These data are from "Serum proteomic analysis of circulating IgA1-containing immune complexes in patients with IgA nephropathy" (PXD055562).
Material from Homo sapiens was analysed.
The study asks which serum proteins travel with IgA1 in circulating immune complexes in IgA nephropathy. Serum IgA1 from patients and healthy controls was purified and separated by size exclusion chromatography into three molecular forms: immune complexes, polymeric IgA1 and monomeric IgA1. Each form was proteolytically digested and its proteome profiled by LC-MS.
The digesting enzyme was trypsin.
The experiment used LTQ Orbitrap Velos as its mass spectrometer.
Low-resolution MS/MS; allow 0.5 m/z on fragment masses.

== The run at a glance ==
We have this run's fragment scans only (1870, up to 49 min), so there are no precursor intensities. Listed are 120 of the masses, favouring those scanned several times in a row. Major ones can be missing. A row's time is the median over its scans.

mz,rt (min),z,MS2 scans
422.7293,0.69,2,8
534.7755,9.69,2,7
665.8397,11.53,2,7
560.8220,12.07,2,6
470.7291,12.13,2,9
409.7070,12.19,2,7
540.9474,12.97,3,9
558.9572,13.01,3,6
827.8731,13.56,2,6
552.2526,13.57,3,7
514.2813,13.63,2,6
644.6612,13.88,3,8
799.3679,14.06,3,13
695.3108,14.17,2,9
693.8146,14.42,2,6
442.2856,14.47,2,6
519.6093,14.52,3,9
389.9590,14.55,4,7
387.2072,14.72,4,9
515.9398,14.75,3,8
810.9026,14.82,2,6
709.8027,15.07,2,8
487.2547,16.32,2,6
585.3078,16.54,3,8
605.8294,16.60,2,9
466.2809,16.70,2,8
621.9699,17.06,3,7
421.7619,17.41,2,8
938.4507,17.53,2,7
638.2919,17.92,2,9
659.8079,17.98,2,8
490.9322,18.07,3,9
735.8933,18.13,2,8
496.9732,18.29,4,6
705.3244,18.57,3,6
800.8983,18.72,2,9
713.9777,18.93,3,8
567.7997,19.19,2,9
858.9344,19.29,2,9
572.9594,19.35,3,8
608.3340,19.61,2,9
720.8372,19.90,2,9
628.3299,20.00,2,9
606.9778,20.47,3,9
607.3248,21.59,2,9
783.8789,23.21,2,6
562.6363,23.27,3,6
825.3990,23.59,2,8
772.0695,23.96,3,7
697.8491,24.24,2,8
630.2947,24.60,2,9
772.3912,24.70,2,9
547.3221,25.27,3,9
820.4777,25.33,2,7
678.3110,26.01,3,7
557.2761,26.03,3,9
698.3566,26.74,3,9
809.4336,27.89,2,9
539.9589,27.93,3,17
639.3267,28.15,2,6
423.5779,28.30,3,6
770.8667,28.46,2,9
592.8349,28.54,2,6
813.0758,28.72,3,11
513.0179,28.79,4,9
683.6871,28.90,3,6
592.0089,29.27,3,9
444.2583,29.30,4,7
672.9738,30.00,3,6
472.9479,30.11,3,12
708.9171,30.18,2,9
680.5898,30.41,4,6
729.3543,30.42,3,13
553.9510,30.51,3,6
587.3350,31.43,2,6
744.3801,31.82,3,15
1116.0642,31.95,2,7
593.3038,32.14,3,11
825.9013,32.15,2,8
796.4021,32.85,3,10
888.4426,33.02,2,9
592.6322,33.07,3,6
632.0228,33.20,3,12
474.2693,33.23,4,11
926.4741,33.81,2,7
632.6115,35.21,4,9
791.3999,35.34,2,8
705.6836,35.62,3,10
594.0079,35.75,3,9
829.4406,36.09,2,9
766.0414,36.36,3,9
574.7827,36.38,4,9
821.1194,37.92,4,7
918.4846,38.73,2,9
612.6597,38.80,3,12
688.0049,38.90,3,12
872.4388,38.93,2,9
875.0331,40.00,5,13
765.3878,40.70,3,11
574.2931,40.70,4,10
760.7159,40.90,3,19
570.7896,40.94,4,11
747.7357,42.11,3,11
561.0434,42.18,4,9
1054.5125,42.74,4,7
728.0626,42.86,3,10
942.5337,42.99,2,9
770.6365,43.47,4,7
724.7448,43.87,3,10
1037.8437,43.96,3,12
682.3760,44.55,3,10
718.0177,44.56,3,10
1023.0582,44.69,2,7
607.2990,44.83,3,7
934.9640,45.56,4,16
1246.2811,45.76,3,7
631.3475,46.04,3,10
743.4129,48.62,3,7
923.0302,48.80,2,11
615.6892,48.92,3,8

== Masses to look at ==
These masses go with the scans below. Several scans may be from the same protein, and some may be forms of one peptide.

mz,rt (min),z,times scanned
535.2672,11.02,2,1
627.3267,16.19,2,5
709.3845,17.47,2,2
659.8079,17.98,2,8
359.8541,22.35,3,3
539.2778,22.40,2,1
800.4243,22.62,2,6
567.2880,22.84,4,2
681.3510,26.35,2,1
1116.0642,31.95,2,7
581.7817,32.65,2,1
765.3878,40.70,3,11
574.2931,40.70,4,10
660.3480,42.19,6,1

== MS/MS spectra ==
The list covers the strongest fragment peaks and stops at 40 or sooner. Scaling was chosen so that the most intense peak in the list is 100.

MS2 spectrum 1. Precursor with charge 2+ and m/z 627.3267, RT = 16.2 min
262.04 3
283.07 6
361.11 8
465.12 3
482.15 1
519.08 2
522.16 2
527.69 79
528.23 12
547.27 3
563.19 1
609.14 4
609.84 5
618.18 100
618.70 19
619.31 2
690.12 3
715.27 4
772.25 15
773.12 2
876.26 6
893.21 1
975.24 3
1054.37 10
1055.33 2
Assigned peaks: y2+ at 262.04 | y5+ at 547.27 | y7+ at 715.27 | y10+ at 1054.37 | y10++ at 527.69 | b5-NH3+ at 522.16 | b7-NH3+ at 690.12 | b10-NH3+ at 975.24 | precursor-H2O++ at 618.18 | y10+ iso1 at 1055.33
Proposed sequence: AQELPAPTPSSR
Posterior probability: 0.40
Source protein: IQ domain-containing protein E (IQCE, Q6IPM2), if the peptide is right

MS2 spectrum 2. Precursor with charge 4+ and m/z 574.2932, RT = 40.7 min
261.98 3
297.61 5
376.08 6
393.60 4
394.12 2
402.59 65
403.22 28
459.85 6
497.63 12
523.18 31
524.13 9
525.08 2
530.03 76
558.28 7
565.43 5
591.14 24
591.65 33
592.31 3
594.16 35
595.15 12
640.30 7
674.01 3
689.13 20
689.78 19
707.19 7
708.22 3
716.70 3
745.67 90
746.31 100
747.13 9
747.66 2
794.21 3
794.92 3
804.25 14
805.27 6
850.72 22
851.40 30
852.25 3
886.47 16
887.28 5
Assigned peaks: y3+ at 376.08 | y4+ at 523.18 | y4++ at 261.98 | y5+ at 594.16 | y5++ at 297.61 | y6+ at 707.19 | y7+ at 804.25 | y7++ at 402.59 | b13++ at 689.13 | b14++ at 746.31 | b14+++ at 497.63 | b15++ at 794.21 | b15+++ at 530.03 | b16++ at 851.40 | b17++ at 886.47 | b17+++ at 591.14 | y4+ iso1 at 524.13 | y5+ iso1 at 595.15 | y6+ iso1 at 708.22 | y7+ iso1 at 805.27
Proposed sequence: KGETFSCMVGHEALPLAFTQK
Posterior probability: 0.90
Source protein: Immunoglobulin alpha-2 heavy chain (P0DOX2) (or a close relative)

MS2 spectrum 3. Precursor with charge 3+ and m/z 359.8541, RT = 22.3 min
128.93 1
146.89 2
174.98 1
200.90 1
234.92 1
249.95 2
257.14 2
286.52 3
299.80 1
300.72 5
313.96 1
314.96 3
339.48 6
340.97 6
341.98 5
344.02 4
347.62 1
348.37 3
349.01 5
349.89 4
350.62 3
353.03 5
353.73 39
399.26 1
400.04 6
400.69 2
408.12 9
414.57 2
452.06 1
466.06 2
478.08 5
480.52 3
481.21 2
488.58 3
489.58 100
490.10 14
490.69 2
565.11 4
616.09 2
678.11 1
Assigned peaks: y4+ at 400.04 | y5++ at 257.14 | y6++ at 300.72 | y7++ at 344.02 | b4+ at 478.08 | b5+ at 565.11 | b6++ at 339.48 | b8-NH3++ or b8-H2O++ at 408.12 | precursor-H2O+++ at 353.73
Proposed sequence: M[+15.9949]RSSSLPGAR
Posterior probability: 0.98
Source protein: Putative uncharacterized protein MED14OS (MED14OS, P0DP75)

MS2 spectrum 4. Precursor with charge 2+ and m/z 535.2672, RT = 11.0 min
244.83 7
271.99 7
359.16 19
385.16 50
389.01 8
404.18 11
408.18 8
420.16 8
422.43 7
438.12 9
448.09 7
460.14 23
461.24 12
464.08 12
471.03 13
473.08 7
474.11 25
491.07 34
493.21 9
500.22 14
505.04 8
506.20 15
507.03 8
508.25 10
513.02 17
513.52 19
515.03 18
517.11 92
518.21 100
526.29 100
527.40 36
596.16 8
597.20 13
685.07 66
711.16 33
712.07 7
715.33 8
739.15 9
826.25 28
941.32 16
Assigned peaks: y2+ at 271.99 | y3+ at 359.16 | y8+ at 941.32 | b3+ at 404.18 | b6+ at 711.16 | b8++ at 448.09 | precursor-H2O++ at 526.29 | b6+ iso1 at 712.07
Proposed sequence: QM[+15.9949]QGHLSPR
Posterior probability: 0.98
Source protein: Uncharacterized protein KIAA0408 (KIAA0408, Q6ZU52)

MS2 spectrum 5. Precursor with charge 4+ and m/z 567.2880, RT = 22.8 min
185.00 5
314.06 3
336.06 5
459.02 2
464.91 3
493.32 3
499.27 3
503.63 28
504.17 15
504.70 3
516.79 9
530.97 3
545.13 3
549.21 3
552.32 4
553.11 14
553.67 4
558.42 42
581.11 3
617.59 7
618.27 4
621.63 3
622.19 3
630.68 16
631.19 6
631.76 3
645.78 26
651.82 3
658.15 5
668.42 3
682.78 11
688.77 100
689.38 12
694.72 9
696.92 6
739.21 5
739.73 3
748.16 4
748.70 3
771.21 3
Assigned peaks: y9++ at 503.63 | y10++ at 553.11 | y12++ at 668.42 | y13++ at 696.92 | y19+++ at 694.72 | b2+ at 185.00 | b10++ at 516.79 | b12++ at 630.68 | y18-H2O+++ at 645.78 | y19-H2O+++ or y13-NH3++ at 688.77
Proposed sequence: ALESQELCGTEVPSVPEHGRK
Posterior probability: 0.99
Source protein: Alpha-2-macroglobulin (A2M, P01023)

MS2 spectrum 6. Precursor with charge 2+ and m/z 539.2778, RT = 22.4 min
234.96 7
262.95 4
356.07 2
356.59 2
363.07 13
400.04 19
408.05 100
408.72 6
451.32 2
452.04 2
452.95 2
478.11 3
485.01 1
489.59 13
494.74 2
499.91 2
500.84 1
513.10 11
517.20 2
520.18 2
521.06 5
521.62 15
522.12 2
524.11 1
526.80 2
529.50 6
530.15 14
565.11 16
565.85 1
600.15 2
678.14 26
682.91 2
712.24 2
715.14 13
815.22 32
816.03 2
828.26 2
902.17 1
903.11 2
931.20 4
The same neutral mass as scan 3, in a different charge state and at about the same time. Shared peaks include that scan's b4+, b5+ and y4+.
Assigned peaks: y4+ at 400.04 | y5+ at 513.10 | b4+ at 478.11 | b5+ at 565.11 | b6+ at 678.14 | b8-NH3+ at 815.22 | a3+ at 363.07 | b8-H2O++ or b8-NH3++ at 408.05 | precursor-H2O++ at 530.15 | b8-NH3+ iso1 at 816.03
Proposed sequence: M[+15.9949]RSSSLPGAR
Posterior probability: 0.50
Next best: RLGWSESSR (prob. 0.05)
Source protein: Putative uncharacterized protein MED14OS (MED14OS, P0DP75), if the peptide is right

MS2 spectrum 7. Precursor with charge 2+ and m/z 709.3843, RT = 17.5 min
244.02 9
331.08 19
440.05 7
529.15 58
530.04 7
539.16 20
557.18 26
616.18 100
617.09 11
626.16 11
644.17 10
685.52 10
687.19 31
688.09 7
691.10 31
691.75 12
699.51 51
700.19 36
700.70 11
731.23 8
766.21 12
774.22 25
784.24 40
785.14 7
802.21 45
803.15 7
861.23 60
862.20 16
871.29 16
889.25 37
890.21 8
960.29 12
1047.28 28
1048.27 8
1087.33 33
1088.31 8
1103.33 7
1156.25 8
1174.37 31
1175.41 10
Assigned peaks: y2+ at 331.08 | y5+ at 644.17 | y6+ at 731.23 | y8+ at 889.25 | y10+ at 1047.28 | b6+ at 529.15 | b8+ at 687.19 | b9+ at 774.22 | b12+ at 1087.33 | y5-H2O+ at 626.16 | b10-NH3+ or y8-H2O+ at 871.29 | precursor-H2O++ at 700.19 | b8+ iso1 at 688.09 | y8+ iso1 at 890.21 | y10+ iso1 at 1048.27 | b12+ iso1 at 1088.31
Proposed sequence: AVLSASASSNQARR
Posterior probability: 0.90
Source protein: Isoform 9 of Advanced glycosylation end product-specific receptor (AGER, Q15109-9)

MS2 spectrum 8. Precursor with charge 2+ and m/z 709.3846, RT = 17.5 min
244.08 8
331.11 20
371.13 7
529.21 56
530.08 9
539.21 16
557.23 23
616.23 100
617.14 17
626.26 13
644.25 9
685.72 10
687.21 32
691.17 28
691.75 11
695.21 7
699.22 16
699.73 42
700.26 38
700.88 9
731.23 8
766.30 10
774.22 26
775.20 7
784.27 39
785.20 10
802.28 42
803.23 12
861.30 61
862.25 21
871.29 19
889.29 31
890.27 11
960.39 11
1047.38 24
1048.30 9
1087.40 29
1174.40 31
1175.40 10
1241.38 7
The same precursor as scan 7 and at about the same time. Shared peaks include that scan's b8+, b9+, b12+, y2+, y5+, y6+, y8+ and y10+.
Assigned peaks: y2+ at 331.11 | y5+ at 644.25 | y6+ at 731.23 | y8+ at 889.29 | y10+ at 1047.38 | b4+ at 371.13 | b6+ at 529.21 | b8+ at 687.21 | b9+ at 774.22 | b12+ at 1087.40 | y5-H2O+ at 626.26 | b10-NH3+ or y8-H2O+ at 871.29 | precursor-H2O++ at 700.26 | b9+ iso1 at 775.20 | y8+ iso1 at 890.27 | y10+ iso1 at 1048.30
Proposed sequence: AVLSASASSNQARR
Posterior probability: 0.90
Source protein: Isoform 9 of Advanced glycosylation end product-specific receptor (AGER, Q15109-9)

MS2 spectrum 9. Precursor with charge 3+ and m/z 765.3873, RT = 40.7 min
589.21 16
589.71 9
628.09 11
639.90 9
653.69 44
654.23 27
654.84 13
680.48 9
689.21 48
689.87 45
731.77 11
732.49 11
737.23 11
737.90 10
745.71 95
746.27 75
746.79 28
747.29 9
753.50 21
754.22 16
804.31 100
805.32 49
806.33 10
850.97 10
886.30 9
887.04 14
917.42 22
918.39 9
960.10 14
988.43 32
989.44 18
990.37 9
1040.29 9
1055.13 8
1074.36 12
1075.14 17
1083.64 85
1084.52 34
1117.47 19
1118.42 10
The same neutral mass as scan 2, at another charge and at about the same time. The peaks in common include that scan's b13++, b16++, b17++ and y7+.
Assigned peaks: y7+ at 804.31 | y8+ at 917.42 | y9+ at 988.43 | y10+ at 1117.47 | y19++ at 1055.13 | y20++ at 1083.64 | b10+ at 1040.29 | b11++ at 589.21 | b12++ at 653.69 | b13++ at 689.21 | b14++ at 745.71 | b16++ at 850.97 | b17++ at 886.30 | b18++ at 960.10 | b20++ or y20-H2O++ at 1074.36 | y7+ iso1 at 805.32 | y8+ iso1 at 918.39 | y9+ iso1 at 989.44 | y10+ iso1 at 1118.42
Proposed sequence: KGETFSCMVGHEALPLAFTQK
Posterior probability: 0.99
Source protein: Immunoglobulin alpha-2 heavy chain (P0DOX2) (or a close relative)

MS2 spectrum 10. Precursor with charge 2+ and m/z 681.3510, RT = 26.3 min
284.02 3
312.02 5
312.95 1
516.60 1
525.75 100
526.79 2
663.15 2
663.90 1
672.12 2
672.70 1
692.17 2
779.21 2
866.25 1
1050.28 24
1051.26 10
Assigned peaks: y3-NH3+ at 312.02 | precursor-H2O++ at 672.12
Proposed sequence: AAAPGGSAQPAGPGPR
Posterior probability: 0.60
Source protein: CUGBP Elav-like family member 6 (CELF6, Q96J87), if the peptide is right

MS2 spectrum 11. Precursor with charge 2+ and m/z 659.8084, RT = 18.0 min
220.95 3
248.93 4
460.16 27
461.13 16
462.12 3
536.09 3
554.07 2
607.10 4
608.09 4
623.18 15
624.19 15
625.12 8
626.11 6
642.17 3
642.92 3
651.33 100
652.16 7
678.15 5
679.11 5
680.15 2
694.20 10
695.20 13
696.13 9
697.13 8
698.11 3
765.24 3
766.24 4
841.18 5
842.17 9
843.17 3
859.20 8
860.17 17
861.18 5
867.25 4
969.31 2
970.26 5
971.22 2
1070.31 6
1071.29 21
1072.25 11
Assigned peaks: y4+ at 460.16 | y5+ at 623.18 | y6+ at 694.20 | y7+ at 765.24 | y9+ at 969.31 | y10+ at 1070.31 | b2+ at 248.93 | b5+ at 554.07 | b6+ at 625.12 | b8+ at 859.20 | b5-H2O+ at 536.09 | b6-H2O+ at 607.10 | b7-H2O+ at 678.15 | b7-NH3+ at 679.11 | b8-H2O+ at 841.18 | b8-NH3+ at 842.17 | a2+ at 220.95 | b7-NH3+ iso1 at 680.15 | b8-NH3+ iso1 at 843.17
Proposed sequence: TFTCTAAYPESK
Posterior probability: 0.99
Source protein: Immunoglobulin heavy constant alpha 1 (IGHA1, P01876)

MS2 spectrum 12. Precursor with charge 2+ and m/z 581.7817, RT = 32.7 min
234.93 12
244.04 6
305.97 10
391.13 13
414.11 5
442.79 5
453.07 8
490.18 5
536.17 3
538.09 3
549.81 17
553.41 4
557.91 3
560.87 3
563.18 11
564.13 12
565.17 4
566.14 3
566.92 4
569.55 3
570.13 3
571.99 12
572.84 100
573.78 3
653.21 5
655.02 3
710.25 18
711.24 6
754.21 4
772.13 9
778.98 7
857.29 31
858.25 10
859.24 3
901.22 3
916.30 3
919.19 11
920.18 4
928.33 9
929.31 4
Assigned peaks: y2+ at 244.04 | y3+ at 391.13 | y4+ at 490.18 | y5+ at 653.21 | y6+ at 710.25 | y7+ at 857.29 | y8+ at 928.33 | b2+ at 234.93 | b3+ at 305.97 | b4+ at 453.07 | b7+ at 772.13 | b8+ at 919.19 | b7-H2O+ at 754.21 | b8-H2O+ at 901.22 | precursor-H2O++ at 572.84 | y6+ iso1 at 711.24 | y7+ iso1 at 858.25 | b8+ iso1 at 920.18 | y8+ iso1 at 929.31
Proposed sequence: M[+15.9949]SAFGYVFPK
Posterior probability: 0.90
Source protein: Apolipoprotein B-100 (APOB, P04114)

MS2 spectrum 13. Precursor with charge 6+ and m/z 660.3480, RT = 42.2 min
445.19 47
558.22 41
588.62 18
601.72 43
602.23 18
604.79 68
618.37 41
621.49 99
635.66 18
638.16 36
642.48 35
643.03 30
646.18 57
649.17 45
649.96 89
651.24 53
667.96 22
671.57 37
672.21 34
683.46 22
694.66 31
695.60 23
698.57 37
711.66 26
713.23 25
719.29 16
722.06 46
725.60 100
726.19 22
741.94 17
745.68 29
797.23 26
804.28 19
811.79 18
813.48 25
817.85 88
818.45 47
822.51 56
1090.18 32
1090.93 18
Assigned peaks: y4+ at 445.19 | y5+ at 558.22 | y6+ at 671.57 | y18+++ at 643.03 | y23+++ at 818.45 | b6+ at 713.23 | b14++ at 804.28
Proposed sequence: SFVHLEPMSHELPCGHTQTVQAHYILN[+0.9840]GGTLLGLKK
Posterior probability: 0.30
Next best: SFVHLEPMSHELPCGHTQTVQAHYILNGGTLLGLKK as its M+1 isotope (prob. 0.20)
Source protein: Alpha-2-macroglobulin (A2M, P01023), if the peptide is right

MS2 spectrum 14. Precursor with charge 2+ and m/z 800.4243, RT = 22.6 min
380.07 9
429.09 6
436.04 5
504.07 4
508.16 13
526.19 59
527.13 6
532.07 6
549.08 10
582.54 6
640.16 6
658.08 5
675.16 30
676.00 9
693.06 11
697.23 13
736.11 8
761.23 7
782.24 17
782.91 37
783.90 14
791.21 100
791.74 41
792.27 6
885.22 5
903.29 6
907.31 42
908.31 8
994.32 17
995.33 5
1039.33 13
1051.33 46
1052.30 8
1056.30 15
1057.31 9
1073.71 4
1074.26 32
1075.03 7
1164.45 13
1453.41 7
Assigned peaks: y4+ at 429.09 | y5+ at 526.19 | y6+ at 640.16 | y7+ at 697.23 | y9+ at 907.31 | y10+ at 994.32 | y11+ at 1051.33 | y12+ at 1164.45 | y12++ at 582.54 | b4+ at 436.04 | b5+ at 549.08 | b7+ at 693.06 | b9+ at 903.29 | b11+ at 1074.26 | b15+ at 1453.41 | y5-H2O+ at 508.16 | b5-NH3+ at 532.07 | b9-H2O+ at 885.22 | b11-H2O+ at 1056.30 | b7-H2O+ or y14++ at 675.16 | precursor-H2O++ at 791.21 | y5+ iso1 at 527.13 | y9+ iso1 at 908.31 | y10+ iso1 at 995.33 | y11+ iso1 at 1052.30
Proposed sequence: FCGQLGSPLGNPPGKK
Posterior probability: 0.99
Source protein: Complement C1r subcomponent (C1R, P00736)

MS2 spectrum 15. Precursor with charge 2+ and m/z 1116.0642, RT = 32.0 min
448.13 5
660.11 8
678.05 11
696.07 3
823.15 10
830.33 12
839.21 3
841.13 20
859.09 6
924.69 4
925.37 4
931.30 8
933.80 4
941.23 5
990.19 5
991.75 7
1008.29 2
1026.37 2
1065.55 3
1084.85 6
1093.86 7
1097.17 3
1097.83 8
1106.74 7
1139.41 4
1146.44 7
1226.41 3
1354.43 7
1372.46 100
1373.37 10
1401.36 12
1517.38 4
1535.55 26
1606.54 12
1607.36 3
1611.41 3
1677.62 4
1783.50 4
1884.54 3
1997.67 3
Relative to scan 11, the neutral mass is about 912.51 Da heavier. Shared peaks include that scan's b8+. Moved by the same mass: that scan's y4+ to 1372.46 (y13+ here), y5+ to 1535.55 (y14+ here), y6+ to 1606.54 (y15+ here), y7+ to 1677.62 (y16+ here).
Assigned peaks: y4+ at 448.13 | y8+ at 830.33 | y9+ at 931.30 | y11+ at 1146.44 | y13+ at 1372.46 | y14+ at 1535.55 | y15+ at 1606.54 | y16+ at 1677.62 | y16++ at 839.21 | y18++ at 941.23 | y19++ at 991.75 | y20++ at 1065.55 | b7+ at 696.07 | b8+ at 859.09 | b13+ at 1401.36 | b15+ at 1611.41 | b17+ at 1783.50 | b18+ at 1884.54 | b19+ at 1997.67 | y13-H2O+ at 1354.43 | b7-H2O+ at 678.05 | b8-H2O+ at 841.13 | precursor-H2O++ at 1106.74 | y13+ iso1 at 1373.37 | y15+ iso1 at 1607.36
Proposed sequence: TFTCTAAYPESKTPLTATLSK
Posterior probability: 0.99
Source protein: Immunoglobulin heavy constant alpha 1 (IGHA1, P01876)

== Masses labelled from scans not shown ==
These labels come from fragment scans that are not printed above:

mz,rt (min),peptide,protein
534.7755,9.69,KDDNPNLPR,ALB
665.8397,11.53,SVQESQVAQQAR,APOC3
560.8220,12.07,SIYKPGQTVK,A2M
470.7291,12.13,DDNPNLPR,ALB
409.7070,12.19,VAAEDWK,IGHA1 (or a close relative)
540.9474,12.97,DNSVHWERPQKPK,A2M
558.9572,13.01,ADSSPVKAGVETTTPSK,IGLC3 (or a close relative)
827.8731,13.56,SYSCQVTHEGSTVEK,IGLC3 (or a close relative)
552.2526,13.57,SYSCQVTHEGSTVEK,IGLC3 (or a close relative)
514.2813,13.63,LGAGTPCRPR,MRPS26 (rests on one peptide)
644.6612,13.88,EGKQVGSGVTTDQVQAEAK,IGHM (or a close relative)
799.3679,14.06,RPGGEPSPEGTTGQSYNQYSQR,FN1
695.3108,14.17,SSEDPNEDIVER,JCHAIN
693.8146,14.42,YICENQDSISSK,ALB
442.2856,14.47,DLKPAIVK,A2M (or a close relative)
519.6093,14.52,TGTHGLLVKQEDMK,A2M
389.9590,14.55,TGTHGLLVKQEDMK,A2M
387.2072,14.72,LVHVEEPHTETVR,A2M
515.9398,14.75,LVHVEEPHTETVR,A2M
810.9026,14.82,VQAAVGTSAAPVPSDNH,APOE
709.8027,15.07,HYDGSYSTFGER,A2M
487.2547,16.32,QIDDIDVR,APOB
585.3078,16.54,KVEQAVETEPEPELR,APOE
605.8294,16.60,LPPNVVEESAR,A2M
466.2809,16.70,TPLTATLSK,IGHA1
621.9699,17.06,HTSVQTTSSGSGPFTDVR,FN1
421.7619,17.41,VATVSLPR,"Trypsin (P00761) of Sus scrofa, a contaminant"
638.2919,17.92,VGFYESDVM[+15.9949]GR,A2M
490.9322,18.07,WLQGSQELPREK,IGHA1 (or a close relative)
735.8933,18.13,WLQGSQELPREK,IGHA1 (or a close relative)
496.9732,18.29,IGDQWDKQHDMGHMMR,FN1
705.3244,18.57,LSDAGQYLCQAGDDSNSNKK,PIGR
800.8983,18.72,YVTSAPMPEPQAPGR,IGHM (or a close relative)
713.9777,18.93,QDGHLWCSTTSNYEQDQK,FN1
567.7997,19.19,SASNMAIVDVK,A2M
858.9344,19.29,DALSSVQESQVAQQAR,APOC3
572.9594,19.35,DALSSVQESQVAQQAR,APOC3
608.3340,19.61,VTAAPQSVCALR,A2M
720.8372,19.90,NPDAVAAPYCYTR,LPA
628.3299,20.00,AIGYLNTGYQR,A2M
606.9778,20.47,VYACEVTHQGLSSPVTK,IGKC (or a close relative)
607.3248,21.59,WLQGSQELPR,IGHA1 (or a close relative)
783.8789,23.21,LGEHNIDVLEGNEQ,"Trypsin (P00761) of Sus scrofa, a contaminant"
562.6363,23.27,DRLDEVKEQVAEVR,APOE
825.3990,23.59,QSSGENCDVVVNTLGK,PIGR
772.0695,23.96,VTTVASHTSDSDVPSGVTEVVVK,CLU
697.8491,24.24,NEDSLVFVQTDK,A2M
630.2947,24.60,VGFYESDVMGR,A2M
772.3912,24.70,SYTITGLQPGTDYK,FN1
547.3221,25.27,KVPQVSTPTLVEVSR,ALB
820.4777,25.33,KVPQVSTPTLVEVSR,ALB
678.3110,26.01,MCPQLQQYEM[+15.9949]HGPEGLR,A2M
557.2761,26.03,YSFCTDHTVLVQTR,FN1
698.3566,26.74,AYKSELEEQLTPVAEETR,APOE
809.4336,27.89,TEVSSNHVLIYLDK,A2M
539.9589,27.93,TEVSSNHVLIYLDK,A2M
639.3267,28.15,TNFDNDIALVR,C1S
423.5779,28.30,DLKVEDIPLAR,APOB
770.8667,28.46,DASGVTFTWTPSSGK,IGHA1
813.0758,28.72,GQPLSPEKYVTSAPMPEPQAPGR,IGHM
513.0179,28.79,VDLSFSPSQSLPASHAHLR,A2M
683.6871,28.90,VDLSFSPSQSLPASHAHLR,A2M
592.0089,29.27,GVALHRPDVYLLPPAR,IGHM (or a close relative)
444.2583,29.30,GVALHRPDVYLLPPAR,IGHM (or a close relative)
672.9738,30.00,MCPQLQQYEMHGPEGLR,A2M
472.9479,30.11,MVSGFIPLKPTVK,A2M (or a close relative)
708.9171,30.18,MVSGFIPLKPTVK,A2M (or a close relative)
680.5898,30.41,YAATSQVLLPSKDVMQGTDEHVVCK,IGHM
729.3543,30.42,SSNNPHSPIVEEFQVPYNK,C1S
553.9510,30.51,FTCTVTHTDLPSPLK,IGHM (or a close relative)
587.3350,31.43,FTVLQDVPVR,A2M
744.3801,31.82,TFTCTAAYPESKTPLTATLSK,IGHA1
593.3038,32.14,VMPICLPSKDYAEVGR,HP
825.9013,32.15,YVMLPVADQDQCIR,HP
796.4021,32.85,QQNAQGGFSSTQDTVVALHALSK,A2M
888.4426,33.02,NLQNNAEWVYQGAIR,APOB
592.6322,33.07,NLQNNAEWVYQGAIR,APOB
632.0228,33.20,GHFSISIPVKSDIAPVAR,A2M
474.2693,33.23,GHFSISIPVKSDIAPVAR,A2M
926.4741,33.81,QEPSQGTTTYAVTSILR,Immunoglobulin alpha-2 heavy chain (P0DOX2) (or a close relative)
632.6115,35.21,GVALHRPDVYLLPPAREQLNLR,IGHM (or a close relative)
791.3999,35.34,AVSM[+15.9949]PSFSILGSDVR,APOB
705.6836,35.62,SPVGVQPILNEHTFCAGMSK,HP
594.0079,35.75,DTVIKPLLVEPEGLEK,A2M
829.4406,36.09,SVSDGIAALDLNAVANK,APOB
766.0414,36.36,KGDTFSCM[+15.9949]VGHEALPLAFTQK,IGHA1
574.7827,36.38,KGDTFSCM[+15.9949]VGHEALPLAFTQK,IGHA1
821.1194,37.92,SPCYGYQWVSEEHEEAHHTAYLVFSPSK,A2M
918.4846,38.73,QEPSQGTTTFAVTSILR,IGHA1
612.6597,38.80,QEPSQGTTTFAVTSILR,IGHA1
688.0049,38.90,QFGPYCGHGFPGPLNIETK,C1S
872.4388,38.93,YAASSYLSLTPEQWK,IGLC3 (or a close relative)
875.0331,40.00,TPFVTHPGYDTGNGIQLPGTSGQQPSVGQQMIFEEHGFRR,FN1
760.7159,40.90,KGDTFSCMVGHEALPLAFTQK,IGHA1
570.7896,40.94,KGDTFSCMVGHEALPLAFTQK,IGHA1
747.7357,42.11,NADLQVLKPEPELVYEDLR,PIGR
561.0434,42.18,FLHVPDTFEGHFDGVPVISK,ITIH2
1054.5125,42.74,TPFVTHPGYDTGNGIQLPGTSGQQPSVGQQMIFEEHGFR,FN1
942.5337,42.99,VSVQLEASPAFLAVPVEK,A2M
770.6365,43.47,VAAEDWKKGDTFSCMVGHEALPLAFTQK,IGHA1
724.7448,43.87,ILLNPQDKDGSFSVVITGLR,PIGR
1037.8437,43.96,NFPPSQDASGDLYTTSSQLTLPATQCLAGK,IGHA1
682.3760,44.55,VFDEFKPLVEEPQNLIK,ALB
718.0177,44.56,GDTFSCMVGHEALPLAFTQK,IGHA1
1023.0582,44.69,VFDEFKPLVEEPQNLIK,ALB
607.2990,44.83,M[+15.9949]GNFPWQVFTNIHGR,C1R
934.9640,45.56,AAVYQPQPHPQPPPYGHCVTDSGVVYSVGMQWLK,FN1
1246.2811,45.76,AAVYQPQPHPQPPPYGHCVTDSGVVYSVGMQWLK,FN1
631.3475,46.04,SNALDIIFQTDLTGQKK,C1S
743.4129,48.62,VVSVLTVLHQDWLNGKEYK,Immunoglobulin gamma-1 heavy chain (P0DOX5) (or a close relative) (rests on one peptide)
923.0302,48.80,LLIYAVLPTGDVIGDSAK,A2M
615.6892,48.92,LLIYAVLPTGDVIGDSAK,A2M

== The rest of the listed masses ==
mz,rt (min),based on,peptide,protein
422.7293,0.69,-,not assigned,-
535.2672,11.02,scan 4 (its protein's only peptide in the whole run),QM[+15.9949]QGHLSPR,KIAA0408 (rests on one peptide)
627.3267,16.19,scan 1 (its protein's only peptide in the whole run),AQELPAPTPSSR (only a guess),"IQCE, if the peptide is right (rests on one peptide)"
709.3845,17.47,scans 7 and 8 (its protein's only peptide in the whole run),AVLSASASSNQARR,AGER (rests on one peptide)
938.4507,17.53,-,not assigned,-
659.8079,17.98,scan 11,TFTCTAAYPESK,IGHA1
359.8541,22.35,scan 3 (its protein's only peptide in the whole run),M[+15.9949]RSSSLPGAR,MED14OS (rests on one peptide)
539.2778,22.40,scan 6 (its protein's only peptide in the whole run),M[+15.9949]RSSSLPGAR (uncertain),"MED14OS, if the peptide is right (rests on one peptide)"
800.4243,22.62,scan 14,FCGQLGSPLGNPPGKK,C1R
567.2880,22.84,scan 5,ALESQELCGTEVPSVPEHGRK,A2M
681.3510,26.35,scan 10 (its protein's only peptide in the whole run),AAAPGGSAQPAGPGPR (uncertain),"CELF6, if the peptide is right (rests on one peptide)"
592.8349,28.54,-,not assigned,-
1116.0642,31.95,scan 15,TFTCTAAYPESKTPLTATLSK,IGHA1
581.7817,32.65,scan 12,M[+15.9949]SAFGYVFPK,APOB
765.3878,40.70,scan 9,KGETFSCMVGHEALPLAFTQK,Immunoglobulin alpha-2 heavy chain (P0DOX2) (or a close relative)
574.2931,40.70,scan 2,KGETFSCMVGHEALPLAFTQK,Immunoglobulin alpha-2 heavy chain (P0DOX2) (or a close relative)
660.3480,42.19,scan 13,SFVHLEPMSHELPCGHTQTVQAHYILN[+0.9840]GGTLLGLKK (only a guess),"A2M, if the peptide is right"
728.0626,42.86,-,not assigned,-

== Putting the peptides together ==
- Scans 11 and 15: 2 peptides of Immunoglobulin heavy constant alpha 1 (IGHA1, P01876). These scans cover residues 201-221 of its 398 residues.